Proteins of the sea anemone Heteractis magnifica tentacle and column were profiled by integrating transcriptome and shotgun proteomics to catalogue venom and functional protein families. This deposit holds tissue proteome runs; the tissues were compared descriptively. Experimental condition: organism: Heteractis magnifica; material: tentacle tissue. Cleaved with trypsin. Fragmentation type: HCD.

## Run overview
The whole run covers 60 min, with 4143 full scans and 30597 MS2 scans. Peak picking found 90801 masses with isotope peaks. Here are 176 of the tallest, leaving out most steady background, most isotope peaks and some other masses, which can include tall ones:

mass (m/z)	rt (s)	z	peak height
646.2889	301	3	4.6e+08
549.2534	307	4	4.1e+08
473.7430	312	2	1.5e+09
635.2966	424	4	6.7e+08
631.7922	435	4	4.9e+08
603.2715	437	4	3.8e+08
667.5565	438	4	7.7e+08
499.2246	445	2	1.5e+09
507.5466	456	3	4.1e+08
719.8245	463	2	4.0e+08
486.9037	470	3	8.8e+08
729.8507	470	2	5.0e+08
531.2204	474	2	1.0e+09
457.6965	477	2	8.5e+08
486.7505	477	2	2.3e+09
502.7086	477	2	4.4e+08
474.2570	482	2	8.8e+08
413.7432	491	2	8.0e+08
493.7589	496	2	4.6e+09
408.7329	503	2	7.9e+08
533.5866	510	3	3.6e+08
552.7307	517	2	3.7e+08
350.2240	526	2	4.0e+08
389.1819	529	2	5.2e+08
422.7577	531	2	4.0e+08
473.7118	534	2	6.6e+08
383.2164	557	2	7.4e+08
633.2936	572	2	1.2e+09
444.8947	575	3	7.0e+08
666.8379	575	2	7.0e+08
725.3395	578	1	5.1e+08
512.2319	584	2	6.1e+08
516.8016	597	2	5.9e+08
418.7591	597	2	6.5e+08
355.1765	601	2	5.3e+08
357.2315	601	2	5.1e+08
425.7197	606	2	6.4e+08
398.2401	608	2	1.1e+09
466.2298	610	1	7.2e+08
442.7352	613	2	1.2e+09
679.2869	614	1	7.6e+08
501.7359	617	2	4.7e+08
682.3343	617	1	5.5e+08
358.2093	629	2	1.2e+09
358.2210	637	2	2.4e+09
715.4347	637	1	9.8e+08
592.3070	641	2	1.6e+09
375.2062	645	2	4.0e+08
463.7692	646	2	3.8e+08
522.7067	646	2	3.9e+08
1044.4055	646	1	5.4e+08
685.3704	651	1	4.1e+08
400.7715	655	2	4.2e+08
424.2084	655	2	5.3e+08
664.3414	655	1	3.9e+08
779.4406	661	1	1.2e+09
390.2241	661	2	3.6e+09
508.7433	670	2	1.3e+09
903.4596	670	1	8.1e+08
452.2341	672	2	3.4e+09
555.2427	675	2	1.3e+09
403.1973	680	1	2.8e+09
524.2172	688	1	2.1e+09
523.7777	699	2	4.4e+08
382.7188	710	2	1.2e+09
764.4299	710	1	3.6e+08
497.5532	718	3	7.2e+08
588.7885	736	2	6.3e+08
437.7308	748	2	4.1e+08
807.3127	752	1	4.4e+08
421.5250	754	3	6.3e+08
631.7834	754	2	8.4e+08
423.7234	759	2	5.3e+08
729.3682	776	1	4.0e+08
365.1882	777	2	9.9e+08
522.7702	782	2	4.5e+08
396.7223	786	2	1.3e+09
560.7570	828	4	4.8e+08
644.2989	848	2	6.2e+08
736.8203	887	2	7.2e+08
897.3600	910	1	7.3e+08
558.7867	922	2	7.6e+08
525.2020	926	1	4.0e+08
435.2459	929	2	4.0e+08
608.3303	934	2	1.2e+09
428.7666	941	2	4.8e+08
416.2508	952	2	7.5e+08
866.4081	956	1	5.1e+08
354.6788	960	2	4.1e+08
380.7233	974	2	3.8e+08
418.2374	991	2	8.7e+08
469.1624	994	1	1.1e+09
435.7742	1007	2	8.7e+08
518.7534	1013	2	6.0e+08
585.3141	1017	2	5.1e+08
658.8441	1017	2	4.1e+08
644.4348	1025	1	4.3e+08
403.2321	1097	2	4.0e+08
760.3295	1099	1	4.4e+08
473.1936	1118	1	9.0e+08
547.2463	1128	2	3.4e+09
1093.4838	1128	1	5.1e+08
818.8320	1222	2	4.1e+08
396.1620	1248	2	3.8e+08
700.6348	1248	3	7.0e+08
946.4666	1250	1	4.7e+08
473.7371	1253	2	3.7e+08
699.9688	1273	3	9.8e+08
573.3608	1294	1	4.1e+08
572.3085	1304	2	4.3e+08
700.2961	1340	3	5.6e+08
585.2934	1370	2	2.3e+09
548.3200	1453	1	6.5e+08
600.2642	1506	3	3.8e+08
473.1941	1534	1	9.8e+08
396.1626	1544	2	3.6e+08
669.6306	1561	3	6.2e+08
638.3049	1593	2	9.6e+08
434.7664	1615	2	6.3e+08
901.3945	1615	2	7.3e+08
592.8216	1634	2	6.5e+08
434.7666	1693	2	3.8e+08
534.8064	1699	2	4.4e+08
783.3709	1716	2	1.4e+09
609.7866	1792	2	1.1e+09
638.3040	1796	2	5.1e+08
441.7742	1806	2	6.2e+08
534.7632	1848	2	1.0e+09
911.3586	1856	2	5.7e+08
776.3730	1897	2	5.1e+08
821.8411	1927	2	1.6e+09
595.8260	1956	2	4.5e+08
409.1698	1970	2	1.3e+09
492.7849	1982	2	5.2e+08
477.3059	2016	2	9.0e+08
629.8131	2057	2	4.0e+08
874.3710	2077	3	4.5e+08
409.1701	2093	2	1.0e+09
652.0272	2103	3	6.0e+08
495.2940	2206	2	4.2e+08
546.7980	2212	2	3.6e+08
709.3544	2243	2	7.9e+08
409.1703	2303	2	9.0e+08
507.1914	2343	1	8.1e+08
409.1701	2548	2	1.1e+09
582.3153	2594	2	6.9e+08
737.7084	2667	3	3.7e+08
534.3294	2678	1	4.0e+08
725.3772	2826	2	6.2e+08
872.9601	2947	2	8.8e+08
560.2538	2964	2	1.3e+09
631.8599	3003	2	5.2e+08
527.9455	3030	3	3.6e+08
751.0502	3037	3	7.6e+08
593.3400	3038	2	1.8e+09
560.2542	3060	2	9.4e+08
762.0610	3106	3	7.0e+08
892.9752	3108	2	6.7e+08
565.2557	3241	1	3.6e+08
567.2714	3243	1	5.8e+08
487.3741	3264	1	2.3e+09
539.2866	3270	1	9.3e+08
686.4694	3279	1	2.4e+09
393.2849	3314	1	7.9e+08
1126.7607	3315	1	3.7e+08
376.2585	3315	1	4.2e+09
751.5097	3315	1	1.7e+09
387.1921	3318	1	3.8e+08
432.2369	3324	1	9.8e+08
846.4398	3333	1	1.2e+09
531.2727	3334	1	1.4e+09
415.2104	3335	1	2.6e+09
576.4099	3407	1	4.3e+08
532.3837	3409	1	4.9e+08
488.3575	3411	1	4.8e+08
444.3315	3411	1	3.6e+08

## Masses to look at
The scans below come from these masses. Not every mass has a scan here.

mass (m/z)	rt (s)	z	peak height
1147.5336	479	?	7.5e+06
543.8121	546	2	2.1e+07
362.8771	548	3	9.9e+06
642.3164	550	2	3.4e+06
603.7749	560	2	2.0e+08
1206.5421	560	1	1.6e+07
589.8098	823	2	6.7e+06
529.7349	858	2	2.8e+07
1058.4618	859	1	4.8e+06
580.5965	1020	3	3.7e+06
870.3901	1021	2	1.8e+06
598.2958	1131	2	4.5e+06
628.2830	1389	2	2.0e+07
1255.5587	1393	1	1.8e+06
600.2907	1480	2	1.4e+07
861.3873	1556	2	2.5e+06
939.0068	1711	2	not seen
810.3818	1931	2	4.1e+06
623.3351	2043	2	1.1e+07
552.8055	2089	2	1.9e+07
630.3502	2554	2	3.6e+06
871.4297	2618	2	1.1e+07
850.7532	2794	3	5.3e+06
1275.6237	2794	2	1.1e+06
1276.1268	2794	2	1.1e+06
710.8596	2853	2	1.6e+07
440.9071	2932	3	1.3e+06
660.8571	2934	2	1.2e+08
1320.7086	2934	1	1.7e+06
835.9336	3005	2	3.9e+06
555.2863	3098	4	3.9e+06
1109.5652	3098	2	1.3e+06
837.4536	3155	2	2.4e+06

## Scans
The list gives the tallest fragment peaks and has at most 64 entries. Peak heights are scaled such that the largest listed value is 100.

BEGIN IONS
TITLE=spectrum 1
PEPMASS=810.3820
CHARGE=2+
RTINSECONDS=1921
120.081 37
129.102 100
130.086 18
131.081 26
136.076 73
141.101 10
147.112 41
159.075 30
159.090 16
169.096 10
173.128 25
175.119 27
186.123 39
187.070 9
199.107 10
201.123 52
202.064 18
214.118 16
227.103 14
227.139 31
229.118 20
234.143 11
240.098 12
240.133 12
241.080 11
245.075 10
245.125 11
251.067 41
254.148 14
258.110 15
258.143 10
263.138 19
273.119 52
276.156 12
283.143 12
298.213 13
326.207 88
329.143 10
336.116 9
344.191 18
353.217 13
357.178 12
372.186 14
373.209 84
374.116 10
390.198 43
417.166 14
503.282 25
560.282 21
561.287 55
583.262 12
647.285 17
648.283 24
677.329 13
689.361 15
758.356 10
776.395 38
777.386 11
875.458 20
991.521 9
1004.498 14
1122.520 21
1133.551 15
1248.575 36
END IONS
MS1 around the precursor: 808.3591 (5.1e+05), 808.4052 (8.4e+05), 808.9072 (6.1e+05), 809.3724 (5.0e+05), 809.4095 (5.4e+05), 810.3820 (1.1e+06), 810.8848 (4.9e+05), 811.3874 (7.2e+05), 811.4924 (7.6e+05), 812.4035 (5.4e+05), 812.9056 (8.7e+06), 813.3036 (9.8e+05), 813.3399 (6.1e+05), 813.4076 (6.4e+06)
Fragment matches: y1 +K 147.112 | y2 +E 276.156 | y3 +N 390.198 | y4 +I 503.282 | y5 +W 689.361 | y6 +S 776.395 | y7 +V 875.458 | y8 +E 1004.498 | y9 +E 1133.551 | y10 +D 1248.575 | b2 +SA 159.075 | b3 +N 273.119 | b4 +V 372.186 | y1-H2O 129.102 | y1-NH3 130.086 | y2-H2O 258.143 | y13-NH3^2+ 758.356 | a2 131.081 | a3 245.125 | a4 344.191 | NVD internal 329.143 | INE internal 357.178 | DEE internal 374.116 | immonium W 159.090
Putative IDs:
1) SANVDEEVSWINEK, confident

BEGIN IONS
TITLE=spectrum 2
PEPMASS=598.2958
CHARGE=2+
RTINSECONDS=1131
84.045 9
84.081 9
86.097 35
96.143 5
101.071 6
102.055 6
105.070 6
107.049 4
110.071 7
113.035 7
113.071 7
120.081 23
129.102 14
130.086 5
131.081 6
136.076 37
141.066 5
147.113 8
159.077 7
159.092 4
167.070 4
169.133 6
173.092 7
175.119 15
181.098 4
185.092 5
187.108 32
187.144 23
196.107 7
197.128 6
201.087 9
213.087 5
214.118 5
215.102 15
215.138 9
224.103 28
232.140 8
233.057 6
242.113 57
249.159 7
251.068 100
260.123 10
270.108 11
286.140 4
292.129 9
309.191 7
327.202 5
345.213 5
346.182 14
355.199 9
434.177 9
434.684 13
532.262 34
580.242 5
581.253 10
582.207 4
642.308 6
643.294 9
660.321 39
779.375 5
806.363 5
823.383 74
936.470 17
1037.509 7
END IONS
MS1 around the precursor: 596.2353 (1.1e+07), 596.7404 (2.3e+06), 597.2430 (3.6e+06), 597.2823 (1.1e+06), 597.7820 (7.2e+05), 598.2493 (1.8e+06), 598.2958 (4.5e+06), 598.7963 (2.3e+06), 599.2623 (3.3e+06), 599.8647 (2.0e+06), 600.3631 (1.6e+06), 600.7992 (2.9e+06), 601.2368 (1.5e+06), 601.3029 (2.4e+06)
Fragment matches: y1 +R 175.119 | y2 +G 232.140 | y3 +N 346.182 | y4 +W 532.262 | y5 +Q 660.321 | y6 +Y 823.383 | y7 +L 936.470 | y8 +T 1037.509 | b2 +GT 159.077 | b3 +T 260.123 | y5-NH3 643.294 | y6-NH3 806.363 | b2-H2O 141.066 | b3-H2O 242.113 | b4-H2O 355.199 | a2 131.081 | TL-CO internal 187.144 | TL-H2O internal 197.128 | TL internal 215.138 | YQ internal 292.129 | immonium Q-NH3 84.045 | immonium L/I 86.097 | immonium Q 101.071 | immonium Y 136.076 | immonium W 159.092
Putative IDs:
1) GTTLYQWNGR, confident

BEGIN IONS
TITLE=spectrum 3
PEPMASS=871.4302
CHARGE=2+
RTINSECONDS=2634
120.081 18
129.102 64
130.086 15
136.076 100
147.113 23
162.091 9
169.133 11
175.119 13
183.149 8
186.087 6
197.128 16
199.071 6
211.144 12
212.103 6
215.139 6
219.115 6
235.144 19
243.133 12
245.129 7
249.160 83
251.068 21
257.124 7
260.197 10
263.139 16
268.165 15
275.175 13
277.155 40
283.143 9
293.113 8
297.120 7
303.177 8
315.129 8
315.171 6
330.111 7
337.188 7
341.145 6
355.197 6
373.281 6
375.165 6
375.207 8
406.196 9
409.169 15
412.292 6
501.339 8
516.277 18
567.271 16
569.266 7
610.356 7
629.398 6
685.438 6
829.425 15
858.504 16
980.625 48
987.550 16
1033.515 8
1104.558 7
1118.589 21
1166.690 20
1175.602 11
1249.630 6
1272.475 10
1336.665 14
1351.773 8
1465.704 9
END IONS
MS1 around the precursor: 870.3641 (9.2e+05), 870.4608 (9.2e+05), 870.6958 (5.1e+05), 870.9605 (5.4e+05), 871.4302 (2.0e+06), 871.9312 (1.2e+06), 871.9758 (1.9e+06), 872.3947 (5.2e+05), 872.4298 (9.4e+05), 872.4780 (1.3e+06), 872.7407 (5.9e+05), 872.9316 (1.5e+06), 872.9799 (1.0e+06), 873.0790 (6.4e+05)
Fragment matches: y1 +K 147.113 | y2 +I 260.197 | y3 +L 373.281 | y4 +Q 501.339 | y5 +Q 629.398 | y7 +TQ 858.504 | y8 +E 987.550 | y9 +M 1118.589 | y11 +AM[+15.9949] 1336.665 | y12 +E 1465.704 | b2 +YL 277.155 | b3 +E 406.196 | y1-H2O 129.102 | y1-NH3 130.086 | a2 249.160 | immonium Y 136.076
Putative IDs:
1) YLEAM[+15.9949]METQQQLIK, confident

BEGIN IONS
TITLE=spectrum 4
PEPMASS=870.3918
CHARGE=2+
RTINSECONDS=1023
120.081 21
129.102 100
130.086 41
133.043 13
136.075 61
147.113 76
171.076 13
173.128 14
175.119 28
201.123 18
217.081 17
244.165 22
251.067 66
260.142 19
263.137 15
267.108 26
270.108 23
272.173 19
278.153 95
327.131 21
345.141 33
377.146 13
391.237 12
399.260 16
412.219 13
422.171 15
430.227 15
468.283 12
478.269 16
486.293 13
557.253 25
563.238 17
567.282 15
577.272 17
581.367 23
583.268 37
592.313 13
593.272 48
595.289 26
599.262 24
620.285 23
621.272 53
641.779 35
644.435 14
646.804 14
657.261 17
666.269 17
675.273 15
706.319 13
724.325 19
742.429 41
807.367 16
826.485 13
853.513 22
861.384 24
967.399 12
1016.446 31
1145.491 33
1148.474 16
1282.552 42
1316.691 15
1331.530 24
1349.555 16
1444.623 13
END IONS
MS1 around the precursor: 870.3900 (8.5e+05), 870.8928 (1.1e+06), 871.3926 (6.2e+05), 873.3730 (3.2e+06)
Fragment matches: y1 +K 147.113 | y2 +M 278.153 | y3 +I 391.237 | y4 +S 478.269 | y5 +N 592.313 | y8 +TC[+57.0215]Y 1016.446 | y9 +E 1145.491 | y10 +H 1282.552 | y10^2+ 641.779 | b2 +ES 217.081 | b4 +AG 345.141 | b6 +IH 595.289 | b7 +E 724.325 | b10 +TC[+57.0215]Y 1148.474 | b12 +NS 1349.555 | b12^2+ 675.273 | y1-H2O 129.102 | y1-NH3 130.086 | y2-H2O 260.142 | b3-H2O 270.108 | b4-H2O 327.131 | b6-H2O 577.272 | b7-H2O 706.319 | b8-H2O 807.367 | b9-H2O 967.399 | b12-H2O 1331.530 | b12-H2O^2+ 666.269 | b13-H2O 1444.623 | parent-H2O^2+ 861.384 | SI-CO internal 173.128 | SI internal 201.123 | HE internal 267.108 | immonium C(cam) 133.043 | immonium Y 136.075
Putative IDs:
1) ESAGIHETC[+57.0215]YNSIMK, confident

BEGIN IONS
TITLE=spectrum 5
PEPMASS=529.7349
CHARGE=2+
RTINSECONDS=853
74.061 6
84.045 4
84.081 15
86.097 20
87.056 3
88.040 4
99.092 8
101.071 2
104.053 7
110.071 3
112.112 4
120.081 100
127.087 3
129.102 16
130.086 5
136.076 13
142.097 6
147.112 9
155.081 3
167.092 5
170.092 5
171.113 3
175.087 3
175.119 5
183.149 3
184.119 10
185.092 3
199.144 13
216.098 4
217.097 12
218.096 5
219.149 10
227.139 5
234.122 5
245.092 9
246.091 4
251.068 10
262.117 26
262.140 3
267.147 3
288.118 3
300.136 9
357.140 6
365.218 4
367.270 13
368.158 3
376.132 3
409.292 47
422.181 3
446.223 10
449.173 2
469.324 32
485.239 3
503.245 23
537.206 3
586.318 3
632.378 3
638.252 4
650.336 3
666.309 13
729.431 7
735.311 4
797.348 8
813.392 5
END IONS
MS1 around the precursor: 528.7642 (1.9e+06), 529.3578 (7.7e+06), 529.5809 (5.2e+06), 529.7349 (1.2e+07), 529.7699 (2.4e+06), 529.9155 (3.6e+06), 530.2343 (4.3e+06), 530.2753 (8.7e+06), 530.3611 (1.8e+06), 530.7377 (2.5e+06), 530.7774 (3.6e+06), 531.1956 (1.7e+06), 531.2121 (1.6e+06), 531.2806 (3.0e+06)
Fragment matches: y1 +K 147.112 | y2 +D 262.140 | y4 +PS 446.223 | y5 +G 503.245 | y6 +Y 666.309 | y7 +M 797.348 | b2 +FN 262.117 | y1-H2O 129.102 | y1-NH3 130.086 | y5-H2O 485.239 | b2-NH3 245.092 | b3-NH3 376.132 | a2 234.122 | GP-CO internal 127.087 | GP internal 155.081 | PS internal 185.092 | NM-CO internal 218.096 | NM internal 246.091 | GPSD internal 357.140 | immonium K-NH3 84.081 | immonium N 87.056 | immonium D 88.040 | immonium M 104.053 | immonium F 120.081 | immonium Y 136.076
Putative IDs:
1) FNMYGPSDK, confident

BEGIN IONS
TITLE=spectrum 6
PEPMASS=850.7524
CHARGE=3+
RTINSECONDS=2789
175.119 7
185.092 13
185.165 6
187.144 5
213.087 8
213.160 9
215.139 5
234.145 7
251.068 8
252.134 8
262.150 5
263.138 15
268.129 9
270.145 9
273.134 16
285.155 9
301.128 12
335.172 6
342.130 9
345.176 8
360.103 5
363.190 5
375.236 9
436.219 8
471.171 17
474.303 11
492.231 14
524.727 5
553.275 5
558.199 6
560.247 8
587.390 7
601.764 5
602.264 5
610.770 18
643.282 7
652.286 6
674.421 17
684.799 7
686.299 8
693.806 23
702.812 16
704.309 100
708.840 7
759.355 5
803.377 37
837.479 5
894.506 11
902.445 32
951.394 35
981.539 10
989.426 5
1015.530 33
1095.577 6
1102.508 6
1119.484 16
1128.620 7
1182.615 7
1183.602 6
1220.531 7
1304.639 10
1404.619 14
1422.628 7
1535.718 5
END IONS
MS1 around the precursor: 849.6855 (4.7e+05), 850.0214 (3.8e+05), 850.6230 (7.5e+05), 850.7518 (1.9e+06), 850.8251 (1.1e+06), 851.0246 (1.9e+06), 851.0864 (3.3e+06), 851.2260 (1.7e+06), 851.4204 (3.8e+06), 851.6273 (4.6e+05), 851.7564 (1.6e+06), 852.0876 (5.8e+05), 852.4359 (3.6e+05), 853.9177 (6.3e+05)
Fragment matches: y2 +SK 234.145 | y3 +E 363.190 | y4 +E 492.231 | y6 +PD 704.309 | y7 +V 803.377 | y8 +V 902.445 | y9 +I 1015.530 | y10 +I 1128.620 | b2 +NW 301.128 | b7 951.394 | b8^2+ +P 524.727 | b9 +A 1119.484 | b9^2+ 560.247 | b10 +T 1220.531 | b10^2+ 610.770 | b12 +TT 1422.628 | b13 +I 1535.718 | y3-H2O 345.176 | y6-H2O 686.299 | b10-H2O^2+ 601.764 | b11-H2O^2+ 652.286 | b12-H2O 1404.619 | b12-H2O^2+ 702.812 | b13-H2O^2+ 759.355 | a2 273.134 | PD-CO internal 185.092 | IV-CO internal 185.165 | TI-CO internal 187.144 | PD internal 213.087 | IV internal 213.160 | TI internal 215.139 | PAT-H2O internal 252.134 | PAT internal 270.145 | PDE internal 342.130 | PDEE internal 471.171 | b10-H2O^2+ M+1 602.264
Putative IDs:
1) NWSDRYEPATTTIIVVPDEESK, confident

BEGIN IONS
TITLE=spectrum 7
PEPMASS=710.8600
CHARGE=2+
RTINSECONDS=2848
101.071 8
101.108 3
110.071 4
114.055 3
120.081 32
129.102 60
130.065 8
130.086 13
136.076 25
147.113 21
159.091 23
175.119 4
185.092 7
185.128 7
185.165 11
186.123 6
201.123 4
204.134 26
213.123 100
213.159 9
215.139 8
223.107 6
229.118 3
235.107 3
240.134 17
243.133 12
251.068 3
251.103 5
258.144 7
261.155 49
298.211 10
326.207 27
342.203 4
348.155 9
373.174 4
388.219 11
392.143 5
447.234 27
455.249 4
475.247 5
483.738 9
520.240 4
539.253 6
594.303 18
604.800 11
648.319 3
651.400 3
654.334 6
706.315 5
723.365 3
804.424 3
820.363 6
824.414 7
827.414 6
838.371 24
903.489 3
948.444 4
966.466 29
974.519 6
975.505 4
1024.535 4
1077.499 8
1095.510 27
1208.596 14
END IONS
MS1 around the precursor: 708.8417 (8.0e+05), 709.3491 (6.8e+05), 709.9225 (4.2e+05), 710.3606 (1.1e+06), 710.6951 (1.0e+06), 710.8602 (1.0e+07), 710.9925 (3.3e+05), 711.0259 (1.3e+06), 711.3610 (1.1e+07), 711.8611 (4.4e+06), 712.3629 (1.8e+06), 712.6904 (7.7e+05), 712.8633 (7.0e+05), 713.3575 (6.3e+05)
Fragment matches: y1 +K 147.113 | y2 +G 204.134 | y3 +G 261.155 | y4 +W 447.234 | y5 +F 594.303 | y7 +ED 838.371 | y8 +K 966.466 | y8^2+ 483.738 | y9 +E 1095.510 | y10 +L 1208.596 | y10^2+ 604.800 | y11^2+ +V 654.334 | b1 +[+42.0106]-A 114.055 | b2 +V 213.123 | b3 +L 326.207 | b4 +E 455.249 | b7 +KED 827.414 | y1-H2O 129.102 | y1-NH3 130.086 | y2-H2O 186.123 | y7-H2O 820.363 | y9-H2O 1077.499 | y9-H2O^2+ 539.253 | a2 185.128 | a3 298.211 | VL-CO internal 185.165 | VL internal 213.159 | LE-CO internal 215.139 | EK-H2O internal 240.134 | LE internal 243.133 | EK internal 258.144 | VLE internal 342.203 | KED internal 373.174 | EDF internal 392.143 | KEDF internal 520.240 | immonium K 101.108 | immonium F 120.081 | immonium W 159.091
Putative IDs:
1) [+42.0106]-AVLEKEDFWGGK, confident

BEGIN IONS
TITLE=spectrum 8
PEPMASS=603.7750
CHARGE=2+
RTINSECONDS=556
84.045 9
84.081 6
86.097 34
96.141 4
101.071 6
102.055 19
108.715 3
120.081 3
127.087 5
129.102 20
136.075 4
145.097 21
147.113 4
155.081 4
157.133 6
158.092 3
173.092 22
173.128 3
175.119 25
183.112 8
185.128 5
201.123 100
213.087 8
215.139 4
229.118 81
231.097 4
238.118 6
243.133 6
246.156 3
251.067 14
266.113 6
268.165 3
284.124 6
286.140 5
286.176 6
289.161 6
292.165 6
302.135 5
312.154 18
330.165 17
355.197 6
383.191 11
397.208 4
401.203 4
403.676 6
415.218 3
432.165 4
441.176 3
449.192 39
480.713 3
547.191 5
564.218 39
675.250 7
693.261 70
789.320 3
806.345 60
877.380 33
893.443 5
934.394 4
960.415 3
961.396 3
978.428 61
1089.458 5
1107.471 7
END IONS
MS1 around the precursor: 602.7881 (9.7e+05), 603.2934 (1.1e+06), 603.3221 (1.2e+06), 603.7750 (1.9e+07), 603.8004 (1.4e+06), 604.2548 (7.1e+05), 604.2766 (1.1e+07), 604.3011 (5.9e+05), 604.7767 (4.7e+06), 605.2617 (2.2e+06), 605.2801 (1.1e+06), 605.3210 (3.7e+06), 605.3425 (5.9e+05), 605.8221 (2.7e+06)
Fragment matches: y1 +R 175.119 | y2 +N 289.161 | y3 +C[+57.0215] 449.192 | y4 +D 564.218 | y5 +E 693.261 | y6 +L 806.345 | y6^2+ 403.676 | y7 +A 877.380 | y8 +T 978.428 | y9 +E 1107.471 | b2 +VE 229.118 | b3 +T 330.165 | b4 +A 401.203 | y1-NH3 158.092 | y3-NH3 432.165 | y4-NH3 547.191 | y5-H2O 675.250 | y6-NH3 789.320 | y8-H2O 960.415 | y8-NH3 961.396 | y8-H2O^2+ 480.713 | y9-H2O 1089.458 | b3-H2O 312.154 | b4-H2O 383.191 | a2 201.123 | TA-CO internal 145.097 | TA-H2O internal 155.081 | AL-CO internal 157.133 | TA internal 173.092 | AL internal 185.128 | ET-H2O internal 213.087 | LE-CO internal 215.139 | ET internal 231.097 | LE internal 243.133 | TAL-H2O internal 268.165 | ETA-H2O internal 284.124 | TAL internal 286.176 | ETA internal 302.135 | ETAL internal 415.218 | immonium E-H2O 84.045 | immonium L/I 86.097 | immonium E 102.055
Putative IDs:
1) VETALEDC[+57.0215]NR, confident

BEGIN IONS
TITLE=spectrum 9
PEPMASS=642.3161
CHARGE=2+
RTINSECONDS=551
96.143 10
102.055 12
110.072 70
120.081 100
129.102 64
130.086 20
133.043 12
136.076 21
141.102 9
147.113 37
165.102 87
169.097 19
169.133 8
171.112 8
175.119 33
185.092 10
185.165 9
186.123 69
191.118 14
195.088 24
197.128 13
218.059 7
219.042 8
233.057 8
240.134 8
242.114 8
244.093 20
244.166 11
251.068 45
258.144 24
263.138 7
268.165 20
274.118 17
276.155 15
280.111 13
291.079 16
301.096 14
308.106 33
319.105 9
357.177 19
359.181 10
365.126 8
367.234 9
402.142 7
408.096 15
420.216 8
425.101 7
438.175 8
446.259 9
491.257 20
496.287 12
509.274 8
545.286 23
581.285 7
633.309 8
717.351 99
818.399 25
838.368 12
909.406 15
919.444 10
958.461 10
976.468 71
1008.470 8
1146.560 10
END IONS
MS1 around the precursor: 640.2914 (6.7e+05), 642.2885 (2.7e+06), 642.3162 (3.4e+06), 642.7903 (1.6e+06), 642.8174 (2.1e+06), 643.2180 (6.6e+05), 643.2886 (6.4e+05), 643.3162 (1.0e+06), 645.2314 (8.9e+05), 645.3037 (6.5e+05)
Fragment matches: y1 +K 147.113 | y2 +E 276.155 | y4 +AV 446.259 | y11 1146.560 | b2 +HG 195.088 | b4 +NE 438.175 | b8 838.368 | b9 +A 909.406 | b10 +V 1008.470 | y1-H2O 129.102 | y1-NH3 130.086 | y2-H2O 258.144 | y9-NH3 958.461 | parent-H2O^2+ 633.309 | immonium E 102.055 | immonium H 110.072
Putative IDs:
1) HGNEATLDAVEK, confident

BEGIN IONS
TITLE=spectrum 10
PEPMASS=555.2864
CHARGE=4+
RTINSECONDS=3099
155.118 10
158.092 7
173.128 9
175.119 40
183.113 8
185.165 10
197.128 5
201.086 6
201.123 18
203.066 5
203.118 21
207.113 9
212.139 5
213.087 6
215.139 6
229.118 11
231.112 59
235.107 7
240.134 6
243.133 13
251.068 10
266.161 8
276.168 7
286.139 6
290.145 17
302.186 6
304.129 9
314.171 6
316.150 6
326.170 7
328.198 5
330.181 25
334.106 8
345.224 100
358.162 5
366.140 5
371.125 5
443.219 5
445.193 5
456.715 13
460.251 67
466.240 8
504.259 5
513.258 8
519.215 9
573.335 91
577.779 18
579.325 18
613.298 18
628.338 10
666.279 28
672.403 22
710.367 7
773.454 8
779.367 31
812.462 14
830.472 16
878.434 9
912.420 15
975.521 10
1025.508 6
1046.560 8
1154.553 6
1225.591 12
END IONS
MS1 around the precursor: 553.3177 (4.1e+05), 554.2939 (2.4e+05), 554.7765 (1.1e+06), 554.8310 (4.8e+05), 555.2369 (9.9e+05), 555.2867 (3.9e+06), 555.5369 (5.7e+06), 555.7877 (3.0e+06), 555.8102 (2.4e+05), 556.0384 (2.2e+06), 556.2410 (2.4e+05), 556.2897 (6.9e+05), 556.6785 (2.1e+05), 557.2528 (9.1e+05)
Fragment matches: y1 +R 175.119 | y3 +GL 345.224 | y4 +D 460.251 | y5 +I 573.335 | y6 +V 672.403 | y7 +T 773.454 | y8 +G 830.472 | b2 +KH 266.161 | b4 +EA 466.240 | b5 +I 579.325 | b6 +M 710.367 | b8 +SD 912.420 | b8^2+ 456.715 | b9 +L 1025.508 | b9^2+ 513.258 | b10 +E 1154.553 | b10^2+ 577.779 | b11 +A 1225.591 | b11^2+ 613.298 | y1-NH3 158.092 | y3-NH3 328.198 | y8-H2O 812.462 | y9-H2O 975.521 | y10-H2O 1046.560 | TV-CO internal 173.128 | TV-H2O internal 183.113 | EA internal 201.086 | TV internal 201.123 | SD internal 203.066 | AY-CO internal 207.113 | LE-CO internal 215.139 | DL internal 229.118 | AY internal 235.107 | LE internal 243.133 | IDG internal 286.139 | EAI internal 314.171 | SDL internal 316.150 | MSD internal 334.106 | DLE internal 358.162 | SDLE internal 445.193
Putative IDs:
1) KHEAIMSDLEAYGTVIDGLR, confident

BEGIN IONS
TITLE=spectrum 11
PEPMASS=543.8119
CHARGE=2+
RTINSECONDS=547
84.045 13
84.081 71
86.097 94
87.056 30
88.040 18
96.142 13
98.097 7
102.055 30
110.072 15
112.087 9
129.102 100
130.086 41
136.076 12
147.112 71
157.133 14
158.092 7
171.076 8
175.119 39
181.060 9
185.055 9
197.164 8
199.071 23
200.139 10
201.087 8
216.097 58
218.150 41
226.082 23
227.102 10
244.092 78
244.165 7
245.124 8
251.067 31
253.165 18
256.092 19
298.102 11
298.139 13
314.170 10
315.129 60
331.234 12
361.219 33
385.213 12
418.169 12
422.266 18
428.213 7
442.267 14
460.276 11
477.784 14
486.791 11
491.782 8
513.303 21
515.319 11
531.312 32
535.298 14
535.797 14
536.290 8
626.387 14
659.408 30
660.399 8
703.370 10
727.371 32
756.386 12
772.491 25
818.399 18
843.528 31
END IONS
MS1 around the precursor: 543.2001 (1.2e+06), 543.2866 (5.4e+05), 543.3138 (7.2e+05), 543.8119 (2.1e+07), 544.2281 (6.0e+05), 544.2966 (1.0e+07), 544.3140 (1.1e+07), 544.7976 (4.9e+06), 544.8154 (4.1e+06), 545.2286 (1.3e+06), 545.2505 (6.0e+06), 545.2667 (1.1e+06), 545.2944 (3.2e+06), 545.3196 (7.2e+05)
Fragment matches: y1 +K 147.112 | y2 +A 218.150 | y3 +I 331.234 | y4 +E 460.276 | y5 +A 531.312 | y6 +K 659.408 | y7 +L 772.491 | y8 +A 843.528 | y8^2+ 422.266 | y9^2+ +E 486.791 | b2 +NE 244.092 | b3 +A 315.129 | b4 +L 428.213 | b7 +KAE 756.386 | y1-H2O 129.102 | y1-NH3 130.086 | y2-H2O 200.139 | y4-H2O 442.267 | y5-H2O 513.303 | y9-H2O^2+ 477.784 | b2-H2O 226.082 | b3-NH3 298.102 | a1 87.056 | a2 216.097 | parent-NH3^2+ 535.298 | EA internal 201.087 | EAL internal 314.170 | immonium E-H2O 84.045 | immonium K-NH3 84.081 | immonium L/I 86.097 | immonium E 102.055 | parent-NH3^2+ M+1 535.797
Putative IDs:
1) NEALKAEIAK, confident

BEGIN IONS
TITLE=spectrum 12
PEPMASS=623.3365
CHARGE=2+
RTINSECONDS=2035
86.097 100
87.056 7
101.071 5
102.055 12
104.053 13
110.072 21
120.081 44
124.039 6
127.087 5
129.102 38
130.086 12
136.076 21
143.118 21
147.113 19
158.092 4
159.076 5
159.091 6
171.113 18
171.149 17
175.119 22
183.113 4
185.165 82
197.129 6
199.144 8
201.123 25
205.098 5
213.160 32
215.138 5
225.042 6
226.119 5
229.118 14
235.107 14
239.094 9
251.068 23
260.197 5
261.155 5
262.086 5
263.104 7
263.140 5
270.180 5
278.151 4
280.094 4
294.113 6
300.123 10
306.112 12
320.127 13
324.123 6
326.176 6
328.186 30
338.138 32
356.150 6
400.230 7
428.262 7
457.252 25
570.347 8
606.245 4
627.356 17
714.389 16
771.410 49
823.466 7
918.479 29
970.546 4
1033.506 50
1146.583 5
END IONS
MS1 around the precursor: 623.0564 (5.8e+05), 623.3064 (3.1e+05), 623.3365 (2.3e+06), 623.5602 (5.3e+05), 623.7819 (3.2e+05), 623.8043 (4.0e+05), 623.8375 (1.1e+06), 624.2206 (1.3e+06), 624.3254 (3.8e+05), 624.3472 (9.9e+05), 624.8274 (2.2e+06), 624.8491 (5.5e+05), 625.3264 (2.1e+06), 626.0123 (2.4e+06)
Fragment matches: y1 +R 175.119 | y4 +GPA 400.230 | y5 +G 457.252 | y7 +GL 627.356 | y8 +S 714.389 | y9 +G 771.410 | y10 +F 918.479 | y11 +D 1033.506 | y12 +L 1146.583 | b2 +VL 213.160 | b3 +D 328.186 | y1-NH3 158.092 | a2 185.165 | GL-CO internal 143.118 | GL internal 171.113 | LD-CO internal 201.123 | FG internal 205.098 | GPA internal 226.119 | LD internal 229.118 | DF-CO internal 235.107 | DF internal 263.104 | DFG internal 320.127 | immonium L/I 86.097 | immonium F 120.081
Putative IDs:
1) VLDFGSGLGGPAR, confident

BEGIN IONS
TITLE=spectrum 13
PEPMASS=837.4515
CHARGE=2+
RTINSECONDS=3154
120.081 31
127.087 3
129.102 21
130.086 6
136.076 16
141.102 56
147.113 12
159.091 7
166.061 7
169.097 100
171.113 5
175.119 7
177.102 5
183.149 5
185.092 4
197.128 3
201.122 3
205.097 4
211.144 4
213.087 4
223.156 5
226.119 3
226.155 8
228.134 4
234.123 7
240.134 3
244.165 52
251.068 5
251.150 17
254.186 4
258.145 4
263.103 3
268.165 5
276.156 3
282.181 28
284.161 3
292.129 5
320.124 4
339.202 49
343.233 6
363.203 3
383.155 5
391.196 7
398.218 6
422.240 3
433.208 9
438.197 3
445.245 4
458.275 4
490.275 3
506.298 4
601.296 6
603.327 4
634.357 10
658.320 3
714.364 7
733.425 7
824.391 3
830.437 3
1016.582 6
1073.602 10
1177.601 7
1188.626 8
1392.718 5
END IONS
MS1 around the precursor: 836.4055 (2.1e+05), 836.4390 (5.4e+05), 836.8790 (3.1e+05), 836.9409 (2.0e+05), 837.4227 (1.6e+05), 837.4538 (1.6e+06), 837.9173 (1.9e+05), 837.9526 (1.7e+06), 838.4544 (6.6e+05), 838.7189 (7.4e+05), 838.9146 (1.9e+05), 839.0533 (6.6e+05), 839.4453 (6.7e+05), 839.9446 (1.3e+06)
Fragment matches: y1 +K 147.113 | y2 +P 244.165 | y3 +V 343.233 | y4 +Y 506.298 | y6 +GA 634.357 | y7 +V 733.425 | y10 +PSV 1016.582 | y11 +G 1073.602 | y12 +D 1188.626 | y14 +GF 1392.718 | b2 +[+26.0157]-AA 169.097 | b3 +L 282.181 | b4 +G 339.202 | b6 +FD 601.296 | b7 +G 658.320 | y1-H2O 129.102 | y1-NH3 130.086 | y2-H2O 226.155 | b9-H2O 824.391 | a2 141.102 | a3 254.186 | LG internal 171.113 | GF-CO internal 177.102 | PS internal 185.092 | VP internal 197.128 | GF internal 205.097 | VGA internal 228.134 | FD internal 263.103 | PSV internal 284.161 | GAY internal 292.129 | GFD internal 320.124 | VGAY internal 391.196 | LGFD internal 433.208 | immonium F 120.081 | immonium Y 136.076
Putative IDs:
1) [+26.0157]-AALGFDGPSVVGAYVPK, probable

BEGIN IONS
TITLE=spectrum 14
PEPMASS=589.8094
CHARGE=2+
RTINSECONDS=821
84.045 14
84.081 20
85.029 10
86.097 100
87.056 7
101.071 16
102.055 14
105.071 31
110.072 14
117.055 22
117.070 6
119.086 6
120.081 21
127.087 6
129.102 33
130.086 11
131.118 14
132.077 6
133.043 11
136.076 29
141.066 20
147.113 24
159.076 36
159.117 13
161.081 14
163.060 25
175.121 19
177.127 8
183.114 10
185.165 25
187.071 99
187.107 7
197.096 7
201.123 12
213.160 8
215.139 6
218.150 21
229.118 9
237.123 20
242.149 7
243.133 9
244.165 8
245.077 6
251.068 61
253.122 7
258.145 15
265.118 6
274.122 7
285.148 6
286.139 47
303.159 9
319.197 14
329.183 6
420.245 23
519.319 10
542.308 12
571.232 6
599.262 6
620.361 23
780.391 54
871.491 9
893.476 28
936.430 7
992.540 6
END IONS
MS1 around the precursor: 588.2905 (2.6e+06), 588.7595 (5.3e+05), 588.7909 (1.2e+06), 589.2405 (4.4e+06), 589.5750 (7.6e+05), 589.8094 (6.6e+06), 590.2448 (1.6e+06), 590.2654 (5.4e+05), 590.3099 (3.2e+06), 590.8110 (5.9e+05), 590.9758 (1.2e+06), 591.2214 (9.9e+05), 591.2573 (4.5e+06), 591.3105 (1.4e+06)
Fragment matches: y1 +K 147.113 | y2 +A 218.150 | y3 +T 319.197 | y4 +T 420.245 | y6 +TV 620.361 | y7 +C[+57.0215] 780.391 | y8 +L 893.476 | y9 +V 992.540 | b2 +GE 187.071 | b3 +V 286.139 | y1-H2O 129.102 | y1-NH3 130.086 | y2-NH3 201.123 | a2 159.076 | a3 258.145 | VL-CO internal 185.165 | VL internal 213.160 | EV internal 229.118 | LC[+57.0215] internal 274.122 | immonium E-H2O 84.045 | immonium K-NH3 84.081 | immonium L/I 86.097 | immonium E 102.055 | immonium C(cam) 133.043
Putative IDs:
1) GEVLC[+57.0215]TVTTAK, confident

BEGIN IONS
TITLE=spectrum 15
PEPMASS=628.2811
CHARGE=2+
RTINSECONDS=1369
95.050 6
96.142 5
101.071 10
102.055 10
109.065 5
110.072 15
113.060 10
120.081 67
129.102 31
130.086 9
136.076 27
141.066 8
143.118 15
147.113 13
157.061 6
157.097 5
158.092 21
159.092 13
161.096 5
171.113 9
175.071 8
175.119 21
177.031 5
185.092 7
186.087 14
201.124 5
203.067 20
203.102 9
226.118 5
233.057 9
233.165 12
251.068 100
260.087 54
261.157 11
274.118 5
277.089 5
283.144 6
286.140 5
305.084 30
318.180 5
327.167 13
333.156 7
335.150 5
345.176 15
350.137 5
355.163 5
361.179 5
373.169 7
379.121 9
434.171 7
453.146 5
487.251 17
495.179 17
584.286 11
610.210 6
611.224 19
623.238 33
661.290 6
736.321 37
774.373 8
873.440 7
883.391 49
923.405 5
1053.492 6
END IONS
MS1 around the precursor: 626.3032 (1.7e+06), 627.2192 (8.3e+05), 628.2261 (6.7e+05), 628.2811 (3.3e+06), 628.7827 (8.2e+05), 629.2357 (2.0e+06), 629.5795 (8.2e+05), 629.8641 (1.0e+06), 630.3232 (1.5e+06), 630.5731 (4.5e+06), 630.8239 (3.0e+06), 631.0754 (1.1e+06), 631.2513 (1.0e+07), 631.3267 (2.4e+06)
Fragment matches: y1 +R 175.119 | y2 +C[+57.0215] 335.150 | y3 +C[+57.0215] 495.179 | y4 +Q 623.238 | y5 +L 736.321 | y6 +F 883.391 | y8 +GL 1053.492 | b2 +SD 203.067 | b3 +G 260.087 | b4 +L 373.169 | y1-NH3 158.092 | b4-H2O 355.163 | a2 175.071 | a4 345.176 | DGL internal 286.140 | GLF internal 318.180 | immonium Q 101.071 | immonium F 120.081
Putative IDs:
1) SDGLFLQC[+57.0215]C[+57.0215]R, confident

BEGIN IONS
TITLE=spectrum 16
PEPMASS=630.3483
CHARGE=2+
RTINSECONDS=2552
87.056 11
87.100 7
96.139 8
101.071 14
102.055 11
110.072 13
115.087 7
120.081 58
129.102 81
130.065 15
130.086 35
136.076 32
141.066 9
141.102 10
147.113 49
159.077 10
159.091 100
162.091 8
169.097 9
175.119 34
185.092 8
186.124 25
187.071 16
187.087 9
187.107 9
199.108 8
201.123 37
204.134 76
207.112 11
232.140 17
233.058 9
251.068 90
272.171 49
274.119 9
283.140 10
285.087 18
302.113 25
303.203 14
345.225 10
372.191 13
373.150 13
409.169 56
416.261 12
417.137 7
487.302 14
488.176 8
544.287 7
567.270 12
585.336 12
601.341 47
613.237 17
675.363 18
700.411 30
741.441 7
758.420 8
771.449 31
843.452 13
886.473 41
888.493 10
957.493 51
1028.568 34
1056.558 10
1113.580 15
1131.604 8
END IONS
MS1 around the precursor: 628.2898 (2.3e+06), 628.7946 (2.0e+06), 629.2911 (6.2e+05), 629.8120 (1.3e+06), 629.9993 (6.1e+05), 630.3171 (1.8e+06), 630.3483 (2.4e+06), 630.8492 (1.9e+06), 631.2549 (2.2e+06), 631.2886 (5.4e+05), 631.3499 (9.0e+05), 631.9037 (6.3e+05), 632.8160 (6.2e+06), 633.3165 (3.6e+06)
Fragment matches: y1 +K 147.113 | y2 +G 204.134 | y3 +V 303.203 | y6 +PAN 585.336 | y7 +R 741.441 | y8 +F 888.493 | b3 +[-17.0265]-QFL 372.191 | b5 +FR 675.363 | b7 +PA 843.452 | b8 +N 957.493 | b9 +V 1056.558 | b10 +G 1113.580 | y1-H2O 129.102 | y1-NH3 130.086 | y2-H2O 186.124 | y2-NH3 187.107 | a9 1028.568 | PAN internal 283.140 | immonium N 87.056 | immonium Q 101.071 | immonium F 120.081
Putative IDs:
1) [-17.0265]-QFLFRPANVGK, confident

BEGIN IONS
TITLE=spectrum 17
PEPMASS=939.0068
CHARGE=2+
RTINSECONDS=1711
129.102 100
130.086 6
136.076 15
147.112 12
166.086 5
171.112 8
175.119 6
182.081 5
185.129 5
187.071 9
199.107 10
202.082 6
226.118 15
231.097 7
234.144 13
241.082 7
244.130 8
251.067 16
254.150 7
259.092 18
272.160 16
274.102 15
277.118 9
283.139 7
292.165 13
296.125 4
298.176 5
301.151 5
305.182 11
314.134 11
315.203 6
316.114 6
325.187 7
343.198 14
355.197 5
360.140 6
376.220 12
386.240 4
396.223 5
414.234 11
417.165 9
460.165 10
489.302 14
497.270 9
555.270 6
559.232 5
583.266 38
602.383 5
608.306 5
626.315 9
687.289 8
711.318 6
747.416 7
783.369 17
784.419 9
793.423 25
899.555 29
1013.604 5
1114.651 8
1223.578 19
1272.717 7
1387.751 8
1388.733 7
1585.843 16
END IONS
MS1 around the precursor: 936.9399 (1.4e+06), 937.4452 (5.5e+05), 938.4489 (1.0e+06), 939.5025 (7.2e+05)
Fragment matches: y1 +K 147.112 | y2 +S 234.144 | y3 +A 305.182 | y4 +A 376.220 | y5 +L 489.302 | y6 +I 602.383 | y9 +PSL 899.555 | y10 +N 1013.604 | y11 +T 1114.651 | y13 +GT 1272.717 | y14 +D 1387.751 | y16 +PT 1585.843 | y16^2+ 793.423 | b2 +YK 292.165 | y1-H2O 129.102 | y1-NH3 130.086 | y16-H2O^2+ 784.419 | TDG internal 274.102 | PTD-H2O internal 296.125 | PSL internal 298.176 | PTD internal 314.134 | LAAS internal 343.198 | immonium Y 136.076
Putative IDs:
1) YKPTDGTTNPSLILAASK, confident

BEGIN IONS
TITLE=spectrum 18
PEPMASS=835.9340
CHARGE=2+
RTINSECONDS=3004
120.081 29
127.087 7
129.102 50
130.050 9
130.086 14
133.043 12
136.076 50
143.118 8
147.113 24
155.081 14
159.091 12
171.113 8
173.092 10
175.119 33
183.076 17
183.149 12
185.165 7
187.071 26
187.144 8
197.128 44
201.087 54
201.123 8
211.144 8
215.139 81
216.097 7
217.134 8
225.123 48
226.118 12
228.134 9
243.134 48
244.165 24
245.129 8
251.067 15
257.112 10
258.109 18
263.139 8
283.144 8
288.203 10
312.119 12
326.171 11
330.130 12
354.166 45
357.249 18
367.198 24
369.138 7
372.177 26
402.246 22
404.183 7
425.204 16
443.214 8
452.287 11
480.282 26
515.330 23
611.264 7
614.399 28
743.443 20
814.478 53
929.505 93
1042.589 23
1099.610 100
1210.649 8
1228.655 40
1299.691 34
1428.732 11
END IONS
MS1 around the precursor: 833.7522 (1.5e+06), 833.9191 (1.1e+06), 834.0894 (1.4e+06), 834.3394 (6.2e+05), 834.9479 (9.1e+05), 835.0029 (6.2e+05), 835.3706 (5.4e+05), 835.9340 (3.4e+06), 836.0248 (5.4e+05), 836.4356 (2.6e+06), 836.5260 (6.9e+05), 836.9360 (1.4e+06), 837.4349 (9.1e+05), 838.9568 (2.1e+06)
Fragment matches: y1 +R 175.119 | y2 +L 288.203 | y3 +N 402.246 | y4 +I 515.330 | y5 +V 614.399 | y6 +E 743.443 | y7 +A 814.478 | y8 +D 929.505 | y9 +I 1042.589 | y10 +G 1099.610 | y11 +E 1228.655 | y12 +A 1299.691 | y13 +E 1428.732 | b2 +Q[+0.9840]L 243.134 | b3 +E 372.177 | b4 +A 443.214 | y11-H2O 1210.649 | b2-H2O 225.123 | b3-H2O 354.166 | b4-H2O 425.204 | b6-H2O 611.264 | a2 215.139 | GI-CO internal 143.118 | GI internal 171.113 | EA-CO internal 173.092 | EA-H2O internal 183.076 | EG internal 187.071 | EA internal 201.087 | IN internal 228.134 | AEG internal 258.109 | EAE-H2O internal 312.119 | EAE internal 330.130
Putative IDs:
1) Q[+0.9840]LEAEGIDAEVINLR, confident

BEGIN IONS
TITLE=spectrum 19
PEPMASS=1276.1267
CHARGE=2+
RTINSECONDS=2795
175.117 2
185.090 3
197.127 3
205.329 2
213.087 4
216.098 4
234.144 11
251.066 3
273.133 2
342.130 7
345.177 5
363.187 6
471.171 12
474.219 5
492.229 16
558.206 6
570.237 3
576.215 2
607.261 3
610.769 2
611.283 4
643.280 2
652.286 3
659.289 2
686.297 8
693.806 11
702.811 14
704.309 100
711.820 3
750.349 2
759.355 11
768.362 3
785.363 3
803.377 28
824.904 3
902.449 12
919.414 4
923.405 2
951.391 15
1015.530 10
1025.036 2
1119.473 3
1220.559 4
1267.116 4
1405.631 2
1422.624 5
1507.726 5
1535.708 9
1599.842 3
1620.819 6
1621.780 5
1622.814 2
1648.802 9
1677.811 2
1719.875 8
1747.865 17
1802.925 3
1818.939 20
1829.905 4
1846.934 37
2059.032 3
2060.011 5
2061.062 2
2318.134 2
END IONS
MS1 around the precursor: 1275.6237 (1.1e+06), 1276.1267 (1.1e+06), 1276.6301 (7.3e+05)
Fragment matches: y2 +SK 234.144 | y3 +E 363.187 | y4 +E 492.229 | y5 +D 607.261 | y6 +P 704.309 | y7 +V 803.377 | y8 +V 902.449 | y9 +I 1015.530 | y15 1599.842 | b5 659.289 | b7 +YE 951.391 | b9 +PA 1119.473 | b12 +TTT 1422.624 | b12^2+ 711.820 | b13 +I 1535.708 | b13^2+ 768.362 | b14 +I 1648.802 | b14^2+ 824.904 | b15 +V 1747.865 | b16 +V 1846.934 | b18 +PD 2059.032 | y3-H2O 345.177 | y4-H2O 474.219 | y6-H2O 686.297 | y7-H2O 785.363 | b11-H2O^2+ 652.286 | b12-H2O^2+ 702.811 | b13-H2O^2+ 759.355 | b16-NH3 1829.905 | a2 273.133 | a7 923.405 | a13 1507.726 | a15 1719.875 | a16 1818.939 | parent-NH3^2+ 1267.116 | PD-CO internal 185.090 | VP internal 197.127 | PD internal 213.087 | PDE internal 342.130 | PDEE internal 471.171 | PDEES internal 558.206
Putative IDs:
1) NWSDRYEPATTTIIVVPDEESK picked at isotope +1, confident

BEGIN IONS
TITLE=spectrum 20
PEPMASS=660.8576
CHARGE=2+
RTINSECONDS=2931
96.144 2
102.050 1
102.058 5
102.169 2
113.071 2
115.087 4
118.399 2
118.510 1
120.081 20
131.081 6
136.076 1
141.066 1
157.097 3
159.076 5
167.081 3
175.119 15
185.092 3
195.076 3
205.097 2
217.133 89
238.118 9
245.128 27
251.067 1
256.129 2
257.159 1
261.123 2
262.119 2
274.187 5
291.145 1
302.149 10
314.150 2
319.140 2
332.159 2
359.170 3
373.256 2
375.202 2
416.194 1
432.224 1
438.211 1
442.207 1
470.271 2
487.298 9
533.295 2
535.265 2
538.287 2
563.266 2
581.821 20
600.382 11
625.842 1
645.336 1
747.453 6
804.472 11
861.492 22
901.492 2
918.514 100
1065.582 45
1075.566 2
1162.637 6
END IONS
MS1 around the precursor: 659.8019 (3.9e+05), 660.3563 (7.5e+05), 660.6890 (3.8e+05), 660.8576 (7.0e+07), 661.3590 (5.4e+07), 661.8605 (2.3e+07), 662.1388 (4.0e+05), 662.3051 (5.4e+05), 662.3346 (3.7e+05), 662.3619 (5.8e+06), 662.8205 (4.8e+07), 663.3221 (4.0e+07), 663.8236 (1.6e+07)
Fragment matches: y1 +R 175.119 | y2 +V 274.187 | y3 +V 373.256 | y4 +N 487.298 | y5 +I 600.382 | y6 +F 747.453 | y7 +G 804.472 | y8 +G 861.492 | y9 +G 918.514 | y10 +F 1065.582 | y10^2+ 533.295 | y11 +P 1162.637 | y11^2+ 581.821 | b2 +AS 159.076 | b3 +P 256.129 | y2-NH3 257.159 | y4-NH3 470.271 | y9-NH3 901.492 | b2-H2O 141.066 | b3-H2O 238.118 | b5-H2O 442.207 | a2 131.081 | SP-CO internal 157.097 | SP-H2O internal 167.081 | SP internal 185.092 | FG internal 205.097 | PF-CO internal 217.133 | PF internal 245.128 | FGG internal 262.119 | PFG internal 302.149 | SPF-H2O internal 314.150 | FGGG internal 319.140 | SPF internal 332.159 | PFGG internal 359.170 | FIN internal 375.202 | PFGGG internal 416.194 | GFIN internal 432.224 | immonium F 120.081
Putative IDs:
1) ASPFGGGFINVVR, confident

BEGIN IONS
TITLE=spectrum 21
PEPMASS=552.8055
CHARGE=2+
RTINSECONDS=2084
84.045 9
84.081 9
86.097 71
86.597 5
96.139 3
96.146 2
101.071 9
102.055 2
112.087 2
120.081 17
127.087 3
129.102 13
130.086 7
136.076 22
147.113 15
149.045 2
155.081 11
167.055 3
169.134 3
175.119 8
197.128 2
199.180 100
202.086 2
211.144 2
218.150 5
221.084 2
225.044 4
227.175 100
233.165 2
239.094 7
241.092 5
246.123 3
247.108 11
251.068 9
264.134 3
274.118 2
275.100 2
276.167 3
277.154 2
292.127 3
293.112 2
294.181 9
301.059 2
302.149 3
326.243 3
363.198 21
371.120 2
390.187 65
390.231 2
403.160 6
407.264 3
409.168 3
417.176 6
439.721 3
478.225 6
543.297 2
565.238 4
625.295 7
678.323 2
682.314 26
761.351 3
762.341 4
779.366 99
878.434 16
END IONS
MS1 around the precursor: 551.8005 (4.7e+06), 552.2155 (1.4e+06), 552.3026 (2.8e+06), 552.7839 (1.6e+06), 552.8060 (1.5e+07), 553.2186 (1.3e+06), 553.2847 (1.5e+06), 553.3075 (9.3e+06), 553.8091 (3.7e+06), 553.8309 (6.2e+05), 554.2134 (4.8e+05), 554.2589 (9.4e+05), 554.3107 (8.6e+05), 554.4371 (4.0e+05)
Fragment matches: y1 +R 175.119 | y2 +T 276.167 | y3 +S 363.198 | y4 +D 478.225 | y5 +F 625.295 | y6 +G 682.314 | y7 +P 779.366 | y7^2+ 390.187 | y8 +V 878.434 | y8^2+ 439.721 | b2 +LI 227.175 | b3 +V 326.243 | y7-H2O 761.351 | y7-NH3 762.341 | a2 199.180 | PG-CO internal 127.087 | PG internal 155.081 | VP-CO internal 169.134 | VP internal 197.128 | PGF internal 302.149 | PGFD internal 417.176 | immonium L/I 86.097 | immonium R-NH3 112.087 | immonium F 120.081
Putative IDs:
1) LIVPGFDSTR, confident

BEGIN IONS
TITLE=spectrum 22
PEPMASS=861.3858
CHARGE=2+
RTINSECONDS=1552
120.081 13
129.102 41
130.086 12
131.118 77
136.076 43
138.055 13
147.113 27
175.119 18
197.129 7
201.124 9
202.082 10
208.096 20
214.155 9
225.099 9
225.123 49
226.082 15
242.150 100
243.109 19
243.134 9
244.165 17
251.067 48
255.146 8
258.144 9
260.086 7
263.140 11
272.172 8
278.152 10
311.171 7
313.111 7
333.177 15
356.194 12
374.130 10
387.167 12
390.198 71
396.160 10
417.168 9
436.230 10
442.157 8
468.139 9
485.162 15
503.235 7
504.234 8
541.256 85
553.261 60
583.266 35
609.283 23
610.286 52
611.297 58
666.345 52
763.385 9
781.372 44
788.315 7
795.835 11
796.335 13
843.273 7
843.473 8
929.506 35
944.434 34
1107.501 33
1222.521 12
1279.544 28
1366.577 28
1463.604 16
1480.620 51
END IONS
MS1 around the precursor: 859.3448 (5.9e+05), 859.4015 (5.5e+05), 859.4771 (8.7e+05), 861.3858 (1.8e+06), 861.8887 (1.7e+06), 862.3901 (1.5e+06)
Fragment matches: y1 +K 147.113 | y3 +GE 333.177 | y4 +G 390.198 | y5 +Y 553.261 | y6 +L 666.345 | y7 +D 781.372 | y8 +Y 944.434 | y9 +Y 1107.501 | y10 +D 1222.521 | y11 +G 1279.544 | y12 +S 1366.577 | y13 +N 1480.620 | b2 +IQ 242.150 | b3 +N 356.194 | y1-H2O 129.102 | y1-NH3 130.086 | y2-H2O 258.144 | y13-NH3 1463.604 | y14-H2O^2+ 795.835 | y14-NH3^2+ 796.335 | b2-NH3 225.123 | a2 214.155 | NS internal 202.082 | QN internal 243.109 | SGD internal 260.086 | NSGD internal 374.130 | DYY internal 442.157 | immonium Y 136.076
Putative IDs:
1) IQNSGDYYDLYGGEK, confident

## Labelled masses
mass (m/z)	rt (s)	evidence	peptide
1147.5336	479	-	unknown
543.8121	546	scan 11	NEALKAEIAK
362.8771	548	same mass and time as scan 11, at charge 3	NEALKAEIAK
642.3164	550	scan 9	HGNEATLDAVEK
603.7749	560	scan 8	VETALEDC[+57.0215]NR
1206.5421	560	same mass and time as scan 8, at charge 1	VETALEDC[+57.0215]NR
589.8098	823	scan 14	GEVLC[+57.0215]TVTTAK
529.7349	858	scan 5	FNMYGPSDK
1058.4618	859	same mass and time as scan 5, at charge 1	FNMYGPSDK
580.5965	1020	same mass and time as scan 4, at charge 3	ESAGIHETC[+57.0215]YNSIMK
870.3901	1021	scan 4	ESAGIHETC[+57.0215]YNSIMK
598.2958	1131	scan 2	GTTLYQWNGR
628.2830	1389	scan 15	SDGLFLQC[+57.0215]C[+57.0215]R
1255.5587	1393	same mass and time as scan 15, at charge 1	SDGLFLQC[+57.0215]C[+57.0215]R
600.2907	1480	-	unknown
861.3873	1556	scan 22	IQNSGDYYDLYGGEK
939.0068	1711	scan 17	YKPTDGTTNPSLILAASK
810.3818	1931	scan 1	SANVDEEVSWINEK
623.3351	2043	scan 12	VLDFGSGLGGPAR
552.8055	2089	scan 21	LIVPGFDSTR
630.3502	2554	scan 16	[-17.0265]-QFLFRPANVGK
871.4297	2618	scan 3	YLEAM[+15.9949]METQQQLIK
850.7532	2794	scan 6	NWSDRYEPATTTIIVVPDEESK
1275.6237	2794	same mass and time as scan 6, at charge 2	NWSDRYEPATTTIIVVPDEESK
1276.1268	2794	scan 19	NWSDRYEPATTTIIVVPDEESK picked at isotope +1
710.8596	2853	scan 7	[+42.0106]-AVLEKEDFWGGK
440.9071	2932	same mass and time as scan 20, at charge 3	ASPFGGGFINVVR
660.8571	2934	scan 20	ASPFGGGFINVVR
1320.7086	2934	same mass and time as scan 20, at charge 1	ASPFGGGFINVVR
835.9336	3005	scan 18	Q[+0.9840]LEAEGIDAEVINLR
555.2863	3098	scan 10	KHEAIMSDLEAYGTVIDGLR
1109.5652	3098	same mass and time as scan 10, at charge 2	KHEAIMSDLEAYGTVIDGLR
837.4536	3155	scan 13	[+26.0157]-AALGFDGPSVVGAYVPK